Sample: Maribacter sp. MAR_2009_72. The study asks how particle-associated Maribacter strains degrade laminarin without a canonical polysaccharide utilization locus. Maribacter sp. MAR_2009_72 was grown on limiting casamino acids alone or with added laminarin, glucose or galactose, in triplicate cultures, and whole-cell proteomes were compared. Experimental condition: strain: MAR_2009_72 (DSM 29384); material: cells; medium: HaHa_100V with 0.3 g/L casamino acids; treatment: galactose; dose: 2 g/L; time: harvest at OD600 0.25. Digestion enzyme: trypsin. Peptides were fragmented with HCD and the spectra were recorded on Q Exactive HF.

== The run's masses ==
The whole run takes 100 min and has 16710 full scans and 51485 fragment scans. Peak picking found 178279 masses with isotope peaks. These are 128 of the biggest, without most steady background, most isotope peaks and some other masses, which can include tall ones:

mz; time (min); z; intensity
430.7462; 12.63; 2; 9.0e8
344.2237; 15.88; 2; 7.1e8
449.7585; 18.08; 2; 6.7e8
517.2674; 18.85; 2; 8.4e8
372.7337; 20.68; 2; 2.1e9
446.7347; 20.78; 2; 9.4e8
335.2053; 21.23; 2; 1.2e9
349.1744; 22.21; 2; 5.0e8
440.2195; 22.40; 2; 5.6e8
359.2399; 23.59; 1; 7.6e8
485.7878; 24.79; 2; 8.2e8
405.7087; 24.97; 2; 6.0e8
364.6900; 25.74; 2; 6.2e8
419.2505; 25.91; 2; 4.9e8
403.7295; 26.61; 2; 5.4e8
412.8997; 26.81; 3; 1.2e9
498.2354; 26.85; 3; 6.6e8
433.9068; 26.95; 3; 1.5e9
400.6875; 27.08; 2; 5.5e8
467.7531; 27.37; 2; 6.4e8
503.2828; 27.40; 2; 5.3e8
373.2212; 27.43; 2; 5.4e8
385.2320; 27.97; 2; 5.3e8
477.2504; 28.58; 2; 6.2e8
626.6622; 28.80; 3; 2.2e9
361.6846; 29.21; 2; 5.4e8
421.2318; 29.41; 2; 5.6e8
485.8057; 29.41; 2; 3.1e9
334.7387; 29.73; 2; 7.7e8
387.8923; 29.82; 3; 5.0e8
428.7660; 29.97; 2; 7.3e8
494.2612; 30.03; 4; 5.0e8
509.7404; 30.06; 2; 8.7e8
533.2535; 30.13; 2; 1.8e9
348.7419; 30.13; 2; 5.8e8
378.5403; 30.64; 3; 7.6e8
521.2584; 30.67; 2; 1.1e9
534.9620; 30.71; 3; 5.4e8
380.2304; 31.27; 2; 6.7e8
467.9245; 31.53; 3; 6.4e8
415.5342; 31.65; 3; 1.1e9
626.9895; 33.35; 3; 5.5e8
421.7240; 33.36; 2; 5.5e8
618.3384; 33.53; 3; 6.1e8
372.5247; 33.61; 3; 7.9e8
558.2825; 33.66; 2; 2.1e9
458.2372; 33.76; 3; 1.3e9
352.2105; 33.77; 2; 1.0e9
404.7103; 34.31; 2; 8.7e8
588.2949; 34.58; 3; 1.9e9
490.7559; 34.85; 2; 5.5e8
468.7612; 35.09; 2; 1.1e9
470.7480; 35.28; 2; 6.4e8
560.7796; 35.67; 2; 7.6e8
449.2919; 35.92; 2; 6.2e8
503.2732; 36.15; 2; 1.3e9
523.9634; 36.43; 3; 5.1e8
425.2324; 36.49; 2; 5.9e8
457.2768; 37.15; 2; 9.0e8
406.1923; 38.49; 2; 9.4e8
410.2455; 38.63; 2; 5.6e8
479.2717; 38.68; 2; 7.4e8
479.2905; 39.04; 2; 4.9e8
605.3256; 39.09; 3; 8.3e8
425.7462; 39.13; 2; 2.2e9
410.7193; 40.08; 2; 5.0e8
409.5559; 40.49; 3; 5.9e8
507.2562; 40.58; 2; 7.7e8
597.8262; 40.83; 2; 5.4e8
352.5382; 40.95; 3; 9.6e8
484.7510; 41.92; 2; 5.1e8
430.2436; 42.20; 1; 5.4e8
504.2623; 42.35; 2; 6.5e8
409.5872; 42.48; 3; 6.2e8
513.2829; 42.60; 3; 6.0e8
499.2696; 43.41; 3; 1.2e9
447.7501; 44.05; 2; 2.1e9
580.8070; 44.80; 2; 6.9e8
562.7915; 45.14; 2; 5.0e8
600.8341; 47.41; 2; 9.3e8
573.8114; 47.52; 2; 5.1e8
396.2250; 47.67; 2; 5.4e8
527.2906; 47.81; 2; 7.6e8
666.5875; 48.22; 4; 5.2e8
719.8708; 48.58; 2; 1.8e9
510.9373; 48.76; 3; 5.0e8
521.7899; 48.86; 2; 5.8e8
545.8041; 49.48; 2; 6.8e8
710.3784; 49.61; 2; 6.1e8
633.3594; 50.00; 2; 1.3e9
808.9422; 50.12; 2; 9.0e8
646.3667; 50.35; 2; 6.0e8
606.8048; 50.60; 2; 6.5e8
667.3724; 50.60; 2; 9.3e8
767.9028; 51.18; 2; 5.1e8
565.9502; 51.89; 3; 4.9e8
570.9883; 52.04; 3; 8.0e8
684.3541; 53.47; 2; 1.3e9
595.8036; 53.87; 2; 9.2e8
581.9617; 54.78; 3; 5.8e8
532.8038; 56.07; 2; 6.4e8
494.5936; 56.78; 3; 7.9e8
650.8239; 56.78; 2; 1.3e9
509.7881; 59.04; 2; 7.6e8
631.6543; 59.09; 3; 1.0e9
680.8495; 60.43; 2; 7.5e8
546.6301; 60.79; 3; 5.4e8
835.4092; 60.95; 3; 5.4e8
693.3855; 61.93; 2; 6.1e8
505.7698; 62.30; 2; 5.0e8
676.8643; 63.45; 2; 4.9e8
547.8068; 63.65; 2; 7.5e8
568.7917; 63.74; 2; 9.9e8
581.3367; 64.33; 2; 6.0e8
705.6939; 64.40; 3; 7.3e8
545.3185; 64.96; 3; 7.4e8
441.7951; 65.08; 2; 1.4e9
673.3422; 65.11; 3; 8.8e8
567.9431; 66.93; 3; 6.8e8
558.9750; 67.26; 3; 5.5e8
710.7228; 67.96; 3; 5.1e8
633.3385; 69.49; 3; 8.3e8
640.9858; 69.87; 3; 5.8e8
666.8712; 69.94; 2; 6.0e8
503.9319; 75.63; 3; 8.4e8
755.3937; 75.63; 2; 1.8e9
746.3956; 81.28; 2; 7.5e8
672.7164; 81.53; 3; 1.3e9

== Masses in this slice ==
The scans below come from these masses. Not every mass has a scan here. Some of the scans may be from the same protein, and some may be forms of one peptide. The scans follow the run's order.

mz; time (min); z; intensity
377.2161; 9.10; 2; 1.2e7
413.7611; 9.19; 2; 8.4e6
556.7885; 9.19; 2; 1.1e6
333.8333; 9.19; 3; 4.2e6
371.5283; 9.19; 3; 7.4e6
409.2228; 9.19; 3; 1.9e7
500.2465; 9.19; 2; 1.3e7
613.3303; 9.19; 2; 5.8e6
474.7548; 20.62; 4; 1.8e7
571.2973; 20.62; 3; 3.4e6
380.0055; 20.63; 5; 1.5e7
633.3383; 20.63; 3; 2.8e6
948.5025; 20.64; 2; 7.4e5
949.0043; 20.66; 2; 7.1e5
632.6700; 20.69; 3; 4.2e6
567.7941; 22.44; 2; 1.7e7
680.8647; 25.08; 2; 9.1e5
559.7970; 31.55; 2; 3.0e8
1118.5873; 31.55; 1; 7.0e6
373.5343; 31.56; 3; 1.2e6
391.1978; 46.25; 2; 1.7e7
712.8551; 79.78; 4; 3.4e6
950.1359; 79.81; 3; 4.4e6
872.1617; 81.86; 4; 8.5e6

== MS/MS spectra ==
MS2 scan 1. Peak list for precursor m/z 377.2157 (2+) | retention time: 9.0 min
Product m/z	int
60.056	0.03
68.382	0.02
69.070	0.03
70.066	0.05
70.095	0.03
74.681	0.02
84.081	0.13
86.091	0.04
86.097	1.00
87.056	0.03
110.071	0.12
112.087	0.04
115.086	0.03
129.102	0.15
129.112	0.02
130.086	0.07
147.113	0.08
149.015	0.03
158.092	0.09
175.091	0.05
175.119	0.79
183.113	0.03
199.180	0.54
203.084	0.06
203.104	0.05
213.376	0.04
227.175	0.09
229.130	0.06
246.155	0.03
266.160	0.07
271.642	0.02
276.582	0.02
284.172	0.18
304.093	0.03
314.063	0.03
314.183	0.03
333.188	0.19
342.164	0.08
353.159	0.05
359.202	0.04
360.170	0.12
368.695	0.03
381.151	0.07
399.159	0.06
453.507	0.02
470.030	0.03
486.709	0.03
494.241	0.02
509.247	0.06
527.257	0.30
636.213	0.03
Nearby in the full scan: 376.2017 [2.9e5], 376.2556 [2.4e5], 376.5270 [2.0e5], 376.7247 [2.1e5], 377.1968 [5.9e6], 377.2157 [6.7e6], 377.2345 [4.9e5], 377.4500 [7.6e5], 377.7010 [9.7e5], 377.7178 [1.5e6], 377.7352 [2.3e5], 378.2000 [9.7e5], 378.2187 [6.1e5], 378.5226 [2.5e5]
ID: IIAGDHK [0.30]
Source protein: Large ribosomal subunit protein uL24 (rplX, A0A1H4NA00, Maribacter dokdonensis), if the peptide is right
Peak labels: 84.08 imm K-NH3; 86.10 imm L/I; 110.07 imm H; 129.10 y1-H2O; 130.09 y1-NH3; 147.11 y1; 199.18 a2; 227.18 b2; 266.16 y2-H2O; 284.17 y2; 381.15 int(AGDH); 509.25 y5-H2O; 527.26 y5

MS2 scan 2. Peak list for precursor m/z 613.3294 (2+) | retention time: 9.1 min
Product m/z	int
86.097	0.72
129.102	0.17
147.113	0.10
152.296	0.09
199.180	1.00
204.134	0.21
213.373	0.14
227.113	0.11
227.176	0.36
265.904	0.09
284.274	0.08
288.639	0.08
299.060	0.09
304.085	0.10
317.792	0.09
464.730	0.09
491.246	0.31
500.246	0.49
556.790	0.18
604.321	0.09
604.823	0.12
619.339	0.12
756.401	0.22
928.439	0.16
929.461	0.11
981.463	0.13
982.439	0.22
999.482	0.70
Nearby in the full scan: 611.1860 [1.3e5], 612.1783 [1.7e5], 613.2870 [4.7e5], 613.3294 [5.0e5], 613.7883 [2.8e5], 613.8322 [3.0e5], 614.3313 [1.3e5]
ID: IIAGDHKGTEGK [0.99]
Source protein: Large ribosomal subunit protein uL24 (rplX, A0A1H4NA00, Maribacter dokdonensis)
Peak labels: 86.10 imm L/I; 129.10 y1-H2O; 147.11 y1; 199.18 a2; 204.13 y2; 227.18 b2; 464.73 y9^2; 491.25 y5; 500.25 y10^2; 556.79 y11^2; 604.32 precursor-H2O^2; 604.82 precursor-NH3^2; 619.34 y6; 756.40 y7; 928.44 y9; 981.46 y10-H2O; 999.48 y10

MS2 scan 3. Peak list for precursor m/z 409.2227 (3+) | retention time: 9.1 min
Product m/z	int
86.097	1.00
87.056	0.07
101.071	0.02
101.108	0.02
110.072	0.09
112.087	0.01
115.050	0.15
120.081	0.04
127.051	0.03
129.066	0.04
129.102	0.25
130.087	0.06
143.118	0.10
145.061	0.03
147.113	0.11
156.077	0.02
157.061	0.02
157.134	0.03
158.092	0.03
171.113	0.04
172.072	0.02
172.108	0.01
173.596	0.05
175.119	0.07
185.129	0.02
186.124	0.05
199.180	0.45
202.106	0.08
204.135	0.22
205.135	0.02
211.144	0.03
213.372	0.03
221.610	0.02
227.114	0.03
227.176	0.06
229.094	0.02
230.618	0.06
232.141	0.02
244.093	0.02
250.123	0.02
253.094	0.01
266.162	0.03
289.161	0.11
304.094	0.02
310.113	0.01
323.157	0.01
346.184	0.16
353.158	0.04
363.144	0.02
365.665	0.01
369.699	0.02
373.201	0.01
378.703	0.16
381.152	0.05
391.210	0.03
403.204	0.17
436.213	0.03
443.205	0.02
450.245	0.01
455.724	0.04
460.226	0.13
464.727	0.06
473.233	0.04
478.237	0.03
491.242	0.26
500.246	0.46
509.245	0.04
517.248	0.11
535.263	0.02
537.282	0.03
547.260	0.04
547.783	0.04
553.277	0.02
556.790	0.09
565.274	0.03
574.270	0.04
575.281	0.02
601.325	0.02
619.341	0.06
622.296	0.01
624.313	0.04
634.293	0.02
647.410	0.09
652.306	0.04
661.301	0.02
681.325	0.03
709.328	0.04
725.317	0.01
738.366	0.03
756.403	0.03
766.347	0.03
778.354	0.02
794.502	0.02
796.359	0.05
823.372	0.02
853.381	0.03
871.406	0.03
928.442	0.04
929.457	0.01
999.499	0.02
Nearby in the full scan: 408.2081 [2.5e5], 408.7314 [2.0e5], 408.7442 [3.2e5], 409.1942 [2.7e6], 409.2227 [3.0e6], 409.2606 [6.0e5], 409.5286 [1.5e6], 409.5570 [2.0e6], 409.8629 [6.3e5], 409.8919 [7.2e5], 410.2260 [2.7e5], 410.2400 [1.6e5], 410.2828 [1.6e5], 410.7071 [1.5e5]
The same neutral mass as scan 2, in a different charge state and at about the same time. Recurring here: that scan's y5, y6, y7, y9, y9^2, y10, y10^2 and y11^2.
ID: IIAGDHKGTEGK [0.99]
Source protein: Large ribosomal subunit protein uL24 (rplX, A0A1H4NA00, Maribacter dokdonensis)
Peak labels: 86.10 imm L/I; 101.07 int(AG-CO); 101.11 imm K; 110.07 imm H; 129.07 int(AG); 129.10 y1-H2O; 130.09 y1-NH3; 147.11 y1; 157.13 int(IA-CO); 185.13 int(IA); 186.12 y2-H2O; 199.18 a2; 204.14 y2; 205.14 y2 isotope; 227.18 b2; 244.09 int(AGD); 253.09 int(DH); 266.16 int(HK); 310.11 int(GDH); 369.70 y7-H2O^2; 378.70 y7^2; 381.15 int(AGDH); 436.21 y8^2; 455.72 y9-H2O^2; 464.73 y9^2; 473.23 y5-H2O; 491.24 y5; 500.25 y10^2; 547.78 y11-H2O^2; 556.79 y11^2; 601.33 y6-H2O; 619.34 y6; 756.40 y7; 928.44 y9; 999.50 y10

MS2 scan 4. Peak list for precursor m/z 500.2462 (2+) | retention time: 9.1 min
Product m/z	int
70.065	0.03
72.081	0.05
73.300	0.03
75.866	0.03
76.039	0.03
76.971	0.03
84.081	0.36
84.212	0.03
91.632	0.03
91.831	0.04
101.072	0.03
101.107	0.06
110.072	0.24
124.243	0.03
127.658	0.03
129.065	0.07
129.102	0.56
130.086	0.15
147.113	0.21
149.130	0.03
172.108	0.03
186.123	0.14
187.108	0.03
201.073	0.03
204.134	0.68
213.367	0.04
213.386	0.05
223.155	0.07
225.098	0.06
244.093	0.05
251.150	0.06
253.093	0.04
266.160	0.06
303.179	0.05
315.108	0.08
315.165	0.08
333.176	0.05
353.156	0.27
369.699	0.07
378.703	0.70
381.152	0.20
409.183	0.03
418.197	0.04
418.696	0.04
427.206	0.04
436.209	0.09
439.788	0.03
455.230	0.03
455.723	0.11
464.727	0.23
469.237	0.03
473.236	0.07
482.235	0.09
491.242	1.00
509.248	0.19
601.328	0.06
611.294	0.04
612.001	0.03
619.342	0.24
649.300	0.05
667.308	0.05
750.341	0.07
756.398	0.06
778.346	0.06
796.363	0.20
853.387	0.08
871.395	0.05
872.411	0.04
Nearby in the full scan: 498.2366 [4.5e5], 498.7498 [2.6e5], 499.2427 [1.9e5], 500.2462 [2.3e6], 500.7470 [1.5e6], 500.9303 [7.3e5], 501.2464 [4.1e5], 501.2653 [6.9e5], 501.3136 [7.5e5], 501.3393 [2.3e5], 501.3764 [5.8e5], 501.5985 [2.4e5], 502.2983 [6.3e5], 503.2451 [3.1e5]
Relative to scan 2, this peptide measures about 226.17 Da lighter. The two peak together, so the shorter may have broken off the longer in the ion source. Shared peaks include scan 2's y1, y2, y5, y6, y7 and y9^2.
ID: AGDHKGTEGK [0.99]
Source protein: Large ribosomal subunit protein uL24 (rplX, A0A1H4NA00, Maribacter dokdonensis)
Peak labels: 84.08 imm K-NH3; 101.07 a2; 101.11 imm K; 110.07 imm H; 129.07 b2; 129.10 y1-H2O; 130.09 y1-NH3; 147.11 y1; 186.12 y2-H2O; 187.11 y2-NH3; 204.13 y2; 225.10 int(DH-CO); 244.09 b3; 253.09 int(DH); 266.16 int(HK); 315.17 y3-H2O; 333.18 y3; 353.16 a4; 369.70 y7-H2O^2; 378.70 y7^2; 381.15 b4; 427.21 y8-H2O^2; 436.21 y8^2; 455.72 y9-H2O^2; 464.73 y9^2; 473.24 y5-H2O; 491.24 y5; 509.25 b5; 601.33 y6-H2O; 619.34 y6; 649.30 b7-H2O; 667.31 b7; 756.40 y7; 778.35 b8-H2O; 796.36 b8; 853.39 b9

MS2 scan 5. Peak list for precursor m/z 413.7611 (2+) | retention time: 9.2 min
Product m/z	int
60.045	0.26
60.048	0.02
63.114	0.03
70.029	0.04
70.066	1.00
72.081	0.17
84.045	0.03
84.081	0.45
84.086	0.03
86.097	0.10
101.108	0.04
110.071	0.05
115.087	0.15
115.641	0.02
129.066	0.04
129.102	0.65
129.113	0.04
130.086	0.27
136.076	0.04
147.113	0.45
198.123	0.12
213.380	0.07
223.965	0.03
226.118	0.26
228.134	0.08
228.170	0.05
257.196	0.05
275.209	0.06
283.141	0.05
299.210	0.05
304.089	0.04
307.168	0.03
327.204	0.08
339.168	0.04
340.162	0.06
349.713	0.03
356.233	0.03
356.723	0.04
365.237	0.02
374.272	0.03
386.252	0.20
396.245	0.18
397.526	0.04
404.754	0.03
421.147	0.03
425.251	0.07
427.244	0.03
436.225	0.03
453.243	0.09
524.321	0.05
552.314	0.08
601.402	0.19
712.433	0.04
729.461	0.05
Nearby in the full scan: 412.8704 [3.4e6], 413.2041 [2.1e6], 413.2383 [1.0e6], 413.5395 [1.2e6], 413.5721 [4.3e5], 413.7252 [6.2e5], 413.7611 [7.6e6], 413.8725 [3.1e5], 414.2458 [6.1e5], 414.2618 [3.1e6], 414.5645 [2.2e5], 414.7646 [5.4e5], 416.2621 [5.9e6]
ID: PQGGIVKK [0.99]
Source protein: Large ribosomal subunit protein uL24 (rplX, A0A1H4NA00, Maribacter dokdonensis)
Peak labels: 70.07 imm P; 72.08 imm V; 84.05 imm Q-NH3; 84.08 imm K-NH3; 86.10 imm L/I; 101.11 imm K; 129.10 y1-H2O; 130.09 y1-NH3; 147.11 y1; 198.12 a2; 226.12 b2; 228.13 int(GGI); 228.17 int(VK); 257.20 y2-H2O; 275.21 y2; 283.14 b3; 327.20 int(GGIV); 340.16 b4; 356.72 y7-NH3^2; 365.24 y7^2; 374.27 y3; 404.75 precursor-H2O^2; 425.25 a5; 436.23 b5-NH3; 453.24 b5; 524.32 a6; 552.31 b6; 601.40 y6; 712.43 y7-NH3; 729.46 y7

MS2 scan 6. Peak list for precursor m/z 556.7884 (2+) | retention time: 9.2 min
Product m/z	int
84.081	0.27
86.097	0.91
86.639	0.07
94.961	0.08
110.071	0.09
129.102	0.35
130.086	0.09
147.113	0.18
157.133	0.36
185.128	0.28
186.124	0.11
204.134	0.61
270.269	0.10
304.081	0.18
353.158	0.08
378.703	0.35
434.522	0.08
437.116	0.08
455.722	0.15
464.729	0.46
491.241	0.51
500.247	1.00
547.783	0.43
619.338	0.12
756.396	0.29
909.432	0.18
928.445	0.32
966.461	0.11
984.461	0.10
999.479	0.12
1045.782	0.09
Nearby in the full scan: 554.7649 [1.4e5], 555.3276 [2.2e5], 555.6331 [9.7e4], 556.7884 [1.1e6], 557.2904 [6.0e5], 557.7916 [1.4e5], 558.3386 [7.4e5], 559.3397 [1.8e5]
Against scan 2, this peptide measures about 113.08 Da lighter. The two peak together, so the shorter may have broken off the longer in the ion source. The peaks in common include that scan's y2, y5, y6, y7, y9, y9^2, y10 and y10^2.
ID: IAGDHKGTEGK [0.99]
Source protein: Large ribosomal subunit protein uL24 (rplX, A0A1H4NA00, Maribacter dokdonensis)
Peak labels: 84.08 imm K-NH3; 86.10 imm L/I; 110.07 imm H; 129.10 y1-H2O; 130.09 y1-NH3; 147.11 y1; 157.13 a2; 185.13 b2; 186.12 y2-H2O; 204.13 y2; 378.70 y7^2; 455.72 y9-H2O^2; 464.73 y9^2; 491.24 y5; 500.25 y10^2; 547.78 precursor-H2O^2; 619.34 y6; 756.40 y7; 909.43 b9; 928.45 y9; 966.46 b10; 999.48 y10

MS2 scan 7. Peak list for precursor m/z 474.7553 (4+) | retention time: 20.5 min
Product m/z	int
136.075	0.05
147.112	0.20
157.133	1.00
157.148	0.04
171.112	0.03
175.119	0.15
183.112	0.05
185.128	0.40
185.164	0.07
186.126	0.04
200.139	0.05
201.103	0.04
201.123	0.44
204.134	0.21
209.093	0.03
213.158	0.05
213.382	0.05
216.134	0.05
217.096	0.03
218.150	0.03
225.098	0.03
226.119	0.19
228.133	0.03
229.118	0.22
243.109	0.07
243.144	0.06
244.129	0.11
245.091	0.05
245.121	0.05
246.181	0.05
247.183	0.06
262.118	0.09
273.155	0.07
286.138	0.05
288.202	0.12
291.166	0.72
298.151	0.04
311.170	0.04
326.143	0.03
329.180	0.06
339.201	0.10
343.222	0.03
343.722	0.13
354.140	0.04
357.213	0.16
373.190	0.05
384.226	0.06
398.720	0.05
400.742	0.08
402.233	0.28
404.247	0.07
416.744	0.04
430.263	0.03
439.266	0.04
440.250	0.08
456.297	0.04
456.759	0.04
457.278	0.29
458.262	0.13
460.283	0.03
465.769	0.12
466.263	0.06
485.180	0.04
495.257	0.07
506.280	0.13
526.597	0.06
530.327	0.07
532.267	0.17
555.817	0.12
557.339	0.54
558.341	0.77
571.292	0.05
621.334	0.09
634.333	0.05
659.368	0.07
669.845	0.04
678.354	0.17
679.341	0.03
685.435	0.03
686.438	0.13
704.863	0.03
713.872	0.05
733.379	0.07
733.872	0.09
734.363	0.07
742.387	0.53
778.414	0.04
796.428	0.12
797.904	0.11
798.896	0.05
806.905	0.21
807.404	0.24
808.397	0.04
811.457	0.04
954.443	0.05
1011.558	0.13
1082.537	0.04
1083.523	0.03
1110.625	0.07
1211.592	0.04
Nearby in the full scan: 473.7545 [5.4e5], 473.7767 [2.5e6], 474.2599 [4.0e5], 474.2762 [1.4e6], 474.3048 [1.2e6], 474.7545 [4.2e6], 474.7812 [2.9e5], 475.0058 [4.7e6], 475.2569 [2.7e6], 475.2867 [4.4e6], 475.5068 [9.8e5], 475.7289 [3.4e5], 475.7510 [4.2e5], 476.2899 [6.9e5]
ID: AIVEGANMVSKHEKPSAK [0.99]
Source protein: Large ribosomal subunit protein uL24 (rplX, A0A1H4NA00, Maribacter dokdonensis)
Peak labels: 147.11 y1; 157.13 a2; 185.13 b2; 185.16 int(IV-CO); 200.14 y2-H2O; 201.12 y2-NH3; 213.16 int(IV); 216.13 int(SK); 218.15 y2; 229.12 int(VE); 243.11 int(GAN); 286.14 int(VEG); 384.23 y4-H2O; 398.72 y7^2; 402.23 y4; 495.26 y14^3; 506.28 y9^2; 530.33 y5; 555.82 y10^2; 571.29 y16^3; 621.33 y11^2; 659.37 y6; 669.85 y12-NH3^2; 678.35 y12^2; 704.86 y13-H2O^2; 713.87 y13^2; 733.38 y14-H2O^2; 733.87 y14-NH3^2; 742.39 y14^2; 778.41 y7-H2O; 796.43 y7; 797.90 y15-H2O^2; 806.91 y15^2; 807.40 y15^2 isotope; 1011.56 y9; 1110.63 y10

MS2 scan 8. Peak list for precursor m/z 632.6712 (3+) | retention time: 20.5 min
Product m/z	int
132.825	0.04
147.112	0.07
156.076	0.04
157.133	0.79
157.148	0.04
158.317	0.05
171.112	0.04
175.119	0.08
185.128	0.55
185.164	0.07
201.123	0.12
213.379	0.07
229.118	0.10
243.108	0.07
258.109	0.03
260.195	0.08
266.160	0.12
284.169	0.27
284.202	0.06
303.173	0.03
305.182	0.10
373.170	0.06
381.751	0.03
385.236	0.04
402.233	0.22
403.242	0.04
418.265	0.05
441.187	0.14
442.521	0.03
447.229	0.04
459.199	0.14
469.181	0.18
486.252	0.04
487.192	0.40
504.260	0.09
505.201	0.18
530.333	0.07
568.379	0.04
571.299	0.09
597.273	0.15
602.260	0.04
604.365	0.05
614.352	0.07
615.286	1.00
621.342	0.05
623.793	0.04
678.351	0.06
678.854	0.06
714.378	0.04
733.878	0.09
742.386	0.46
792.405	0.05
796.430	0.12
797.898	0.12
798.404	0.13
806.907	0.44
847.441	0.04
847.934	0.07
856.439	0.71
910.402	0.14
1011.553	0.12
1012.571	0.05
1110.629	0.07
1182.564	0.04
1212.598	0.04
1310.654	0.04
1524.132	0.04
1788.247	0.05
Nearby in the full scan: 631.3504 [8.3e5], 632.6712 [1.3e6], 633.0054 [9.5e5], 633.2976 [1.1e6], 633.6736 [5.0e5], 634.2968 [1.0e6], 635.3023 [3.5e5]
Same neutral mass as scan 7, at another charge and at about the same time. Shared peaks include that scan's y7, y9, y10, y11^2, y12^2, y14^2, y15^2 and y16^3.
ID: AIVEGANMVSKHEKPSAK [0.99]
Source protein: Large ribosomal subunit protein uL24 (rplX, A0A1H4NA00, Maribacter dokdonensis)
Peak labels: 147.11 y1; 157.13 a2; 185.13 b2; 201.12 y2-NH3; 229.12 int(VE); 243.11 int(GAN); 258.11 int(EGA); 266.16 int(KH); 305.18 y3; 402.23 y4; 530.33 y5; 571.30 y16^3; 621.34 y11^2; 678.35 y12^2; 678.85 y12^2 isotope; 733.88 y14-NH3^2; 742.39 y14^2; 796.43 y7; 797.90 y15-H2O^2; 798.40 y15-NH3^2; 806.91 y15^2; 847.44 y16-H2O^2; 847.93 y16-NH3^2; 856.44 y16^2; 1011.55 y9; 1110.63 y10

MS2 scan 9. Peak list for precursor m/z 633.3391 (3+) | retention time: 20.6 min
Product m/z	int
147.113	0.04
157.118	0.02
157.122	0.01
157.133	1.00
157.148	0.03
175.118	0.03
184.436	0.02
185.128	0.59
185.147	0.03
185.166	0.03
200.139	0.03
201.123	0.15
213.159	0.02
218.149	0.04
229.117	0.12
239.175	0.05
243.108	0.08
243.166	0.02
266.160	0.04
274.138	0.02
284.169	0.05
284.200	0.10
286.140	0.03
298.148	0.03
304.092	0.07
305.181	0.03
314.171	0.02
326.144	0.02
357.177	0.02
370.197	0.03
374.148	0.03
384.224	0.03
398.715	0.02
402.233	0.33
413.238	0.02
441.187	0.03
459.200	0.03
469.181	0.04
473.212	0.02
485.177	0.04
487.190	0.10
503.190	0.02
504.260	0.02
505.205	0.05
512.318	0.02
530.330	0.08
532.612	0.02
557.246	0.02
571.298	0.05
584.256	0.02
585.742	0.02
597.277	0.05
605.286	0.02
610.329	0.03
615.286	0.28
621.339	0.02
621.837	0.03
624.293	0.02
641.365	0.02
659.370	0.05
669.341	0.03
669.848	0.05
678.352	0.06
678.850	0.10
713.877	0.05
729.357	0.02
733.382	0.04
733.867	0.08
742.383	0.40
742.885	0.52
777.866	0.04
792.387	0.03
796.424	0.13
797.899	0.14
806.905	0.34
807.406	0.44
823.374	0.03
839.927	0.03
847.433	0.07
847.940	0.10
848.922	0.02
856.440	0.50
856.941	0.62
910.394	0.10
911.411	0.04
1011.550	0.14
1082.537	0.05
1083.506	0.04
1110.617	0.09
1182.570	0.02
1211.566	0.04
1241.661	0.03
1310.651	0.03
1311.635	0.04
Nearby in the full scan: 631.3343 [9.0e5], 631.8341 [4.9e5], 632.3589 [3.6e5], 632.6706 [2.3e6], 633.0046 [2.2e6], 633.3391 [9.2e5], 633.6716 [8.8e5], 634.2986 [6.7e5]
ID: AIVEGANMVSKHEKPSAK with an M+2 precursor [0.99]
Source protein: Large ribosomal subunit protein uL24 (rplX, A0A1H4NA00, Maribacter dokdonensis)
Peak labels: 147.11 y1; 157.13 a2; 185.13 b2; 185.17 int(IV-CO); 200.14 y2-H2O; 201.12 y2-NH3; 213.16 int(IV); 218.15 y2; 229.12 int(VE); 243.11 int(GAN); 266.16 int(KH); 284.20 b3; 286.14 int(VEG); 305.18 y3; 357.18 int(VEGA); 374.15 int(GANM); 384.22 y4-H2O; 398.72 y7^2; 402.23 y4; 413.24 b4; 512.32 y5-H2O; 530.33 y5; 571.30 y16^3; 621.34 y11^2; 621.84 y11^2 isotope; 641.37 y6-H2O; 659.37 y6; 669.34 y12-H2O^2; 669.85 y12-NH3^2; 678.35 y12^2; 678.85 y12^2 isotope; 713.88 y13^2; 733.38 y14-H2O^2; 733.87 y14-NH3^2; 742.38 y14^2; 742.89 y14^2 isotope; 796.42 y7; 797.90 y15-H2O^2; 806.91 y15^2; 807.41 y15^2 isotope; 839.93 b16^2; 847.43 y16-H2O^2; 847.94 y16-NH3^2; 856.44 y16^2; 856.94 y16^2 isotope; 1011.55 y9; 1110.62 y10; 1241.66 y11

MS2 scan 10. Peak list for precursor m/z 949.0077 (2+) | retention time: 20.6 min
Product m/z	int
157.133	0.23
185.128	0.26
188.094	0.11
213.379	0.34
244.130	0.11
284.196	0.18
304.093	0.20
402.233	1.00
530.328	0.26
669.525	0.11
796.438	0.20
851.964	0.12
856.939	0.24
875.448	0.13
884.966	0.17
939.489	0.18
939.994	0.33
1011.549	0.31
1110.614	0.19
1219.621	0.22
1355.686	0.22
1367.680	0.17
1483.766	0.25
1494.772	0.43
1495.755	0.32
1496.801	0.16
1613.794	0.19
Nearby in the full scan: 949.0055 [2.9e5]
ID: AIVEGANMVSKHEKPSAK with an M+1 precursor [0.99]
Source protein: Large ribosomal subunit protein uL24 (rplX, A0A1H4NA00, Maribacter dokdonensis)
Peak labels: 157.13 a2; 185.13 b2; 284.20 b3; 402.23 y4; 530.33 y5; 796.44 y7; 875.45 b17^2; 939.49 precursor-H2O^2; 939.99 precursor-NH3^2; 1011.55 y9; 1110.61 y10; 1219.62 b12-H2O; 1355.69 y12; 1483.77 y14; 1494.77 b14

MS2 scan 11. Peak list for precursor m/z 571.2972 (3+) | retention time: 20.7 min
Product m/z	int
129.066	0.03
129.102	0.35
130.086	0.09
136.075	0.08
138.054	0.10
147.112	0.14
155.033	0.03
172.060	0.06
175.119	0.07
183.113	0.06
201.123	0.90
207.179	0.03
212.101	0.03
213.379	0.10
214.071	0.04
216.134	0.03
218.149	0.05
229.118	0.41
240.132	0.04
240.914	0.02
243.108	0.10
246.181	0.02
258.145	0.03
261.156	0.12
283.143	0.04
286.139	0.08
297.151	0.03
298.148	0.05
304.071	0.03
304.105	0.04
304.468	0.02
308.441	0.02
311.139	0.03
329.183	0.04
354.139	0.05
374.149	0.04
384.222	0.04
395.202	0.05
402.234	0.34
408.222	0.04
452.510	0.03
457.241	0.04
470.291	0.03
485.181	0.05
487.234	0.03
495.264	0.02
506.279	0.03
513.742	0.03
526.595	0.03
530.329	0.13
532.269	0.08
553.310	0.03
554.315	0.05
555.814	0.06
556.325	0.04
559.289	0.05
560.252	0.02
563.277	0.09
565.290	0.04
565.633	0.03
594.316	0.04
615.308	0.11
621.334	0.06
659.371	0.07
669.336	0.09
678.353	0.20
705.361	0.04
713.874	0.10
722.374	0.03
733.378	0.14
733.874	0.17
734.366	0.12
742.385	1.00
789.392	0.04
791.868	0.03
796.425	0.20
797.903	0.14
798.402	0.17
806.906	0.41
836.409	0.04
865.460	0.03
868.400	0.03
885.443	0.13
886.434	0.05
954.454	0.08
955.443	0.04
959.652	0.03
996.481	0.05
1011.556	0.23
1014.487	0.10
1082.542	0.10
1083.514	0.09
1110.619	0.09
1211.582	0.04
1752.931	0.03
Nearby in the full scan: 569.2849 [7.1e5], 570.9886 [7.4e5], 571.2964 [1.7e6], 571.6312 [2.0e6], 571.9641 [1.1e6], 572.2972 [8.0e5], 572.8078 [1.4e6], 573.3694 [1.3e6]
Relative to scan 8, the neutral mass is about 184.12 Da lighter. Shared peaks include that scan's y5, y7, y9, y10, y11^2, y12^2, y14^2 and y15^2.
ID: VEGANMVSKHEKPSAK [0.99]
Source protein: Large ribosomal subunit protein uL24 (rplX, A0A1H4NA00, Maribacter dokdonensis)
Peak labels: 129.07 int(GA); 129.10 y1-H2O; 130.09 y1-NH3; 147.11 y1; 201.12 a2; 216.13 int(SK); 218.15 y2; 229.12 b2; 243.11 int(GAN); 258.15 a3; 286.14 b3; 374.15 int(GANM); 384.22 y4-H2O; 395.20 int(KHE); 402.23 y4; 506.28 y9^2; 530.33 y5; 555.81 y10^2; 565.29 precursor-H2O^3; 621.33 y11^2; 659.37 y6; 678.35 y12^2; 705.36 y13-NH3^2; 713.87 y13^2; 733.38 y14-H2O^2; 733.87 y14-NH3^2; 742.39 y14^2; 796.43 y7; 797.90 y15-H2O^2; 798.40 y15-NH3^2; 806.91 y15^2; 1011.56 y9; 1110.62 y10

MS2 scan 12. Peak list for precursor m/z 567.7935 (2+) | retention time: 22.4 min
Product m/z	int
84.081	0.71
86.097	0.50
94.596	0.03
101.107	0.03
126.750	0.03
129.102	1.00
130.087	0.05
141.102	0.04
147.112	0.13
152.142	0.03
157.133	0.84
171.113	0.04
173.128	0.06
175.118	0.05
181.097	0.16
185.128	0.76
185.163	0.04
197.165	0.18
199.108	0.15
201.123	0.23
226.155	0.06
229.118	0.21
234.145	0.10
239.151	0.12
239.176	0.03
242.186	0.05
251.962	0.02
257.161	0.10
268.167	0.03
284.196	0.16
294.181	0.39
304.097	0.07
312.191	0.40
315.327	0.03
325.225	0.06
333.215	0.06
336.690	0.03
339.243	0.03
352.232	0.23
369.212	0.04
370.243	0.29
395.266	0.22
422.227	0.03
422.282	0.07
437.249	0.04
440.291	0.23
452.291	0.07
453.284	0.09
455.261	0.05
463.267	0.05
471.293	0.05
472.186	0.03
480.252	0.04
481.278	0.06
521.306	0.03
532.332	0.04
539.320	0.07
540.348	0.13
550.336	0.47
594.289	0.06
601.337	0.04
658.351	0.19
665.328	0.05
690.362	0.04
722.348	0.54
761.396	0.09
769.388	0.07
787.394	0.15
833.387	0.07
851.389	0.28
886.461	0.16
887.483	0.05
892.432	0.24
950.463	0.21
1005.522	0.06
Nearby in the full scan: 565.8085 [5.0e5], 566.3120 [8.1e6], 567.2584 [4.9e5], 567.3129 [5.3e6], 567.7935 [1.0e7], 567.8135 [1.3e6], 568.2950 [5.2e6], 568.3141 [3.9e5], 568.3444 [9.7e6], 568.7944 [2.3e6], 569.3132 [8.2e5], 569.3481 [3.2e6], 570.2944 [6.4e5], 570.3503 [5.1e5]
ID: AIVEGANM[Oxidation]VSK [0.99]
Source protein: Large ribosomal subunit protein uL24 (rplX, A0A1H4NA00, Maribacter dokdonensis)
Peak labels: 84.08 imm K-NH3; 86.10 imm L/I; 101.11 imm K; 129.10 y1-H2O; 130.09 y1-NH3; 147.11 y1; 157.13 a2; 185.13 b2; 234.15 y2; 284.20 b3; 333.22 y3; 480.25 y4; 594.29 y5; 658.35 y7-CH4SO; 665.33 y6; 722.35 y7; 787.39 y8-CH4SO; 833.39 y8-H2O; 851.39 y8; 886.46 y9-CH4SO; 950.46 y9

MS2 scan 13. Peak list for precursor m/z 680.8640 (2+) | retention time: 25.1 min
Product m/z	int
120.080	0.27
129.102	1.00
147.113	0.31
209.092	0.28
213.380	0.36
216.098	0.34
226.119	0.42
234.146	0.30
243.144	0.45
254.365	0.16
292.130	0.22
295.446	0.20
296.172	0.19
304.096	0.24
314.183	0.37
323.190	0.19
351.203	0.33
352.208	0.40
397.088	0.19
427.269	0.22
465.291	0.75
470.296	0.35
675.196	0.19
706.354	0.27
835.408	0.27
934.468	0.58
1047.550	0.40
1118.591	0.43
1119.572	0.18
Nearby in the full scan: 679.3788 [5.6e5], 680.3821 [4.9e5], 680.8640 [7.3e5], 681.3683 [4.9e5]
ID: NKAIVEGANMVSK [0.99]
Source protein: Large ribosomal subunit protein uL24 (rplX, A0A1H4NA00, Maribacter dokdonensis)
Peak labels: 129.10 y1-H2O; 147.11 y1; 226.12 b2-NH3; 234.15 y2; 243.14 b2; 296.17 b3-H2O; 314.18 b3; 427.27 b4; 706.35 y7; 835.41 y8; 934.47 y9; 1047.55 y10; 1118.59 y11

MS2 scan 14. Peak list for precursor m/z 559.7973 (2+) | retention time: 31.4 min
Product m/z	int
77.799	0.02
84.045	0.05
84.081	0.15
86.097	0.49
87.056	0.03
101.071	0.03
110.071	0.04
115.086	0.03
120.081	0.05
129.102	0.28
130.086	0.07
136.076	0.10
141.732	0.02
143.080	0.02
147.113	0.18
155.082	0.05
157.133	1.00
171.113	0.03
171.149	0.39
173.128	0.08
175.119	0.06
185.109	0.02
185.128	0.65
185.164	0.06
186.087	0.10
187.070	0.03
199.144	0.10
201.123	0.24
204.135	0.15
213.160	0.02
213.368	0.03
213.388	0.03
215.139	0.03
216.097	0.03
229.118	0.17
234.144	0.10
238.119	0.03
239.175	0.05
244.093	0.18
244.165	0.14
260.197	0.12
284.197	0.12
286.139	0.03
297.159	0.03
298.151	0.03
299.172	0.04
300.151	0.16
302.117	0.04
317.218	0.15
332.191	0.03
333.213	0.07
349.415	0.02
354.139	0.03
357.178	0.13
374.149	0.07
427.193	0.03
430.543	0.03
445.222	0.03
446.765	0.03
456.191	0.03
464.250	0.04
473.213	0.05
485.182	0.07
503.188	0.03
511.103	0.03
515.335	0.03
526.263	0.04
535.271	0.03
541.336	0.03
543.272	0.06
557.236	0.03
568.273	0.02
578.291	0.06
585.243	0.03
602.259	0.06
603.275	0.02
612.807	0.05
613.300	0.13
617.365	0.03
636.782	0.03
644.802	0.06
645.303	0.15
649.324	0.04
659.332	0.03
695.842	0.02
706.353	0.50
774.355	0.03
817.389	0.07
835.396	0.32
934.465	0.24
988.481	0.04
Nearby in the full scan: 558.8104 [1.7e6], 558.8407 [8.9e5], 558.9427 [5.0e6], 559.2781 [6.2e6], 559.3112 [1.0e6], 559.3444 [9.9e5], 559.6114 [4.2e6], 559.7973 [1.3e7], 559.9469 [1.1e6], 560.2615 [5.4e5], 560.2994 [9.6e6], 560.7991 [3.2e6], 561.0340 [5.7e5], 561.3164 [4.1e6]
Against scan 12, the neutral mass is about 15.99 Da lighter. The peaks in common include that scan's b2, b3, y1, y2 and y3. Moved by the same mass: scan 12's y4 to 464.25, y5 to 578.29, y7 to 706.35, y8 to 835.40, y9 to 934.47.
ID: AIVEGANMVSK [0.99]
Source protein: Large ribosomal subunit protein uL24 (rplX, A0A1H4NA00, Maribacter dokdonensis)
Peak labels: 84.05 imm E-H2O; 84.08 imm K-NH3; 86.10 imm L/I; 87.06 imm N; 129.10 y1-H2O; 130.09 y1-NH3; 147.11 y1; 157.13 a2; 185.13 b2; 185.16 int(IV-CO); 186.09 int(AN); 187.07 int(EG); 201.12 int(VE-CO); 213.16 int(IV); 229.12 int(VE); 234.14 y2; 284.20 b3; 286.14 int(VEG); 333.21 y3; 357.18 int(VEGA); 374.15 int(GANM); 464.25 y4; 578.29 y5; 706.35 y7; 817.39 y8-H2O; 835.40 y8; 934.47 y9

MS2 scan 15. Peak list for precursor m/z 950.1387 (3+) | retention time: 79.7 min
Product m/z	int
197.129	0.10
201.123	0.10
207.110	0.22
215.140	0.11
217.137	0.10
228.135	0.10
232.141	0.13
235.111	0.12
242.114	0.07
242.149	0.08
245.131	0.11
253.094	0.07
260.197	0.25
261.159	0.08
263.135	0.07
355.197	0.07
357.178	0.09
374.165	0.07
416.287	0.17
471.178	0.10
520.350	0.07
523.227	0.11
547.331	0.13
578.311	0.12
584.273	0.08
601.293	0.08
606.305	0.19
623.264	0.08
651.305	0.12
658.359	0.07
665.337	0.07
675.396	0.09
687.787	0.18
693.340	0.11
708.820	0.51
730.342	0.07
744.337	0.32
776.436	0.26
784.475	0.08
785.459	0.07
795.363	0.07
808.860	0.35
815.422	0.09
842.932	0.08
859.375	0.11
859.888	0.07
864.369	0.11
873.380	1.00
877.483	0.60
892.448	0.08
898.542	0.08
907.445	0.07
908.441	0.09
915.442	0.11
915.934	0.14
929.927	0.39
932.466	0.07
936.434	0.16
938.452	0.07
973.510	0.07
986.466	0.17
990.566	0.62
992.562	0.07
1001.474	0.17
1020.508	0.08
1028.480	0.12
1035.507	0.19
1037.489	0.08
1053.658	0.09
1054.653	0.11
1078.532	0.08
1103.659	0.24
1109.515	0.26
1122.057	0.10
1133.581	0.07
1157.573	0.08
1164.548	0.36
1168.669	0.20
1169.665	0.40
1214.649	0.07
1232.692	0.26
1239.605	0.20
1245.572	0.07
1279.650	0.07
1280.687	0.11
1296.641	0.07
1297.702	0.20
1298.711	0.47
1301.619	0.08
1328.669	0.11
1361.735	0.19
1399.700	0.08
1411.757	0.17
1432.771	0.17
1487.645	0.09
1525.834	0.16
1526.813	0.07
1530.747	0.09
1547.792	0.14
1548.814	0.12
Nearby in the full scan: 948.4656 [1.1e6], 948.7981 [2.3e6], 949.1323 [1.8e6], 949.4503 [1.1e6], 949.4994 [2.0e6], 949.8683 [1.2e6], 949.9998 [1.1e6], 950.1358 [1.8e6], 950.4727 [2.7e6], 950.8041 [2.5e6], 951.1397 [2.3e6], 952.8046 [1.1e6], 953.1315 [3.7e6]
ID: [Gln->pyro-Glu]-QIFPHSGWVEHDAEEILTTQMGVLK [0.99]
Peak labels: 197.13 a2; 207.11 b2-H2O; 215.14 int(LT); 253.09 int(HD); 260.20 y2; 261.16 int(IF); 416.29 y4; 547.33 y5; 578.31 a5; 606.31 b5; 651.31 b11^2; 658.36 y6-NH3; 665.34 a6; 675.40 y6; 693.34 b6; 708.82 b12^2; 744.34 b13^2; 776.44 y7; 808.86 b14^2; 842.93 y15^2; 864.37 b15-H2O^2; 873.38 b15^2; 877.48 y8; 907.45 y16^2; 908.44 a8; 929.93 b16^2; 936.43 b8; 986.47 b17^2; 990.57 y9; 1028.48 b18-NH3^2; 1035.51 b9; 1078.53 y19^2; 1103.66 y10; 1122.06 y20^2; 1164.55 b10; 1232.69 y11; 1245.57 b22^2; 1301.62 b11; 1361.74 y12; 1432.77 y13; 1547.79 y14

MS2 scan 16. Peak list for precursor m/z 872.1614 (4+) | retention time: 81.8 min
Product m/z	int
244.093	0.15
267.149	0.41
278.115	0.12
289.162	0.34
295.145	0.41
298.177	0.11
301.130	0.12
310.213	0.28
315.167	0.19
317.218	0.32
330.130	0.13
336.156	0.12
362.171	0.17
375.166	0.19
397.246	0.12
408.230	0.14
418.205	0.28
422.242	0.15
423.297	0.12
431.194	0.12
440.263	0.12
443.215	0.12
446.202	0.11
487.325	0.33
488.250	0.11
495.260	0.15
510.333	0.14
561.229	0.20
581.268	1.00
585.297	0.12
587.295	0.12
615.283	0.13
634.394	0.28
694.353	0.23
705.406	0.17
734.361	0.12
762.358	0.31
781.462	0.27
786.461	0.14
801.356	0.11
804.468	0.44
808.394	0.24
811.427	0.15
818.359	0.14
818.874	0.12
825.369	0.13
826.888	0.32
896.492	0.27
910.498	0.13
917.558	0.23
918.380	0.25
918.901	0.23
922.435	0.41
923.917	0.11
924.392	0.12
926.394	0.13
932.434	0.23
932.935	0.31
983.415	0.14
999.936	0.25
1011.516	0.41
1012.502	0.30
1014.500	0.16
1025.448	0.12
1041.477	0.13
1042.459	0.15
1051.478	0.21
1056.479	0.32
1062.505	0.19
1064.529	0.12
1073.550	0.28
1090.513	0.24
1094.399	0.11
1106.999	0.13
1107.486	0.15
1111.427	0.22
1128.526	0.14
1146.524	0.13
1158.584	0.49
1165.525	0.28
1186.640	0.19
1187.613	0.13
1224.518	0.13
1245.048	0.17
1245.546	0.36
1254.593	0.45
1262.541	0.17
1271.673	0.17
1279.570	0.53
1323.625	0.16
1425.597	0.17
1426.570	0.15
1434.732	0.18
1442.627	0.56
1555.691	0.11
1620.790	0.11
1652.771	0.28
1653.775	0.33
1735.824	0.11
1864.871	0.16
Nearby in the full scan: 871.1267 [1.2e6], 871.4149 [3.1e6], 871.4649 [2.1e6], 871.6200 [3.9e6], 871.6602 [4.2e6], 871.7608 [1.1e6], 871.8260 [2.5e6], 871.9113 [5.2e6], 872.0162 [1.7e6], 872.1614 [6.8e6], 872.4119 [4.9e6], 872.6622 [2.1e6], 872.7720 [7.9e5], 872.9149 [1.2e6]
ID: DVFSVQYHPEASPGPHDADYLFDDFFGLIGK with an M+2 precursor [0.99]
Peak labels: 315.17 int(SVQ); 317.22 y3; 362.17 b3; 431.19 b4-H2O; 487.33 y5; 634.39 y6; 781.46 y7; 896.49 y8; 923.92 b17-NH3^2; 1011.52 y9; 1025.45 b19^2; 1056.48 b28^3; 1062.51 y19^2; 1090.51 y29^3; 1158.58 y10; 1254.59 y23^2; 1271.67 y11; 1434.73 y12; 1620.79 y14; 1735.82 y15

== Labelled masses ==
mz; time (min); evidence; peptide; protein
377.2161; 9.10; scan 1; IIAGDHK (only a guess); rplX, if the peptide is right
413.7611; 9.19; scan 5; PQGGIVKK; rplX
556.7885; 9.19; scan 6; IAGDHKGTEGK; rplX
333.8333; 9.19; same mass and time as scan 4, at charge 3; AGDHKGTEGK; rplX
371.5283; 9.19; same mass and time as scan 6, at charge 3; IAGDHKGTEGK; rplX
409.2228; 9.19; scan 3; IIAGDHKGTEGK; rplX
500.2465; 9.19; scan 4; AGDHKGTEGK; rplX
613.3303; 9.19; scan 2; IIAGDHKGTEGK; rplX
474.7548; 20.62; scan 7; AIVEGANMVSKHEKPSAK; rplX
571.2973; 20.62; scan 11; VEGANMVSKHEKPSAK; rplX
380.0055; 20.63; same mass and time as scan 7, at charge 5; AIVEGANMVSKHEKPSAK; rplX
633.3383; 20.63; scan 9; AIVEGANMVSKHEKPSAK with an M+2 precursor; rplX
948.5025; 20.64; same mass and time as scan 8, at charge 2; AIVEGANMVSKHEKPSAK; rplX
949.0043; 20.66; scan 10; AIVEGANMVSKHEKPSAK with an M+1 precursor; rplX
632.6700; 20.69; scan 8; AIVEGANMVSKHEKPSAK; rplX
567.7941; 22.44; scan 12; AIVEGANM[Oxidation]VSK; rplX
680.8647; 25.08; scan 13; NKAIVEGANMVSK; rplX
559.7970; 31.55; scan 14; AIVEGANMVSK; rplX
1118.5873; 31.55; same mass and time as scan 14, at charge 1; AIVEGANMVSK; rplX
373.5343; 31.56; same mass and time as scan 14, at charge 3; AIVEGANMVSK; rplX
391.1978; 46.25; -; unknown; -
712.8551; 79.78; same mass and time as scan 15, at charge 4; [Gln->pyro-Glu]-QIFPHSGWVEHDAEEILTTQMGVLK; -
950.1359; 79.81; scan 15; [Gln->pyro-Glu]-QIFPHSGWVEHDAEEILTTQMGVLK; -
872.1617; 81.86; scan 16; DVFSVQYHPEASPGPHDADYLFDDFFGLIGK with an M+2 precursor; -

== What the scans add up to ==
- Scans 2, 3, 4, 5, 6, 7, 8, 9, 10, 11, 12, 13 and 14: 8 peptides of Large ribosomal subunit protein uL24 (rplX, A0A1H4NA00, Maribacter dokdonensis). These scans cover residues 14-25, 34-53 and 55-62 of its 104 residues. Scan 1 may belong here too.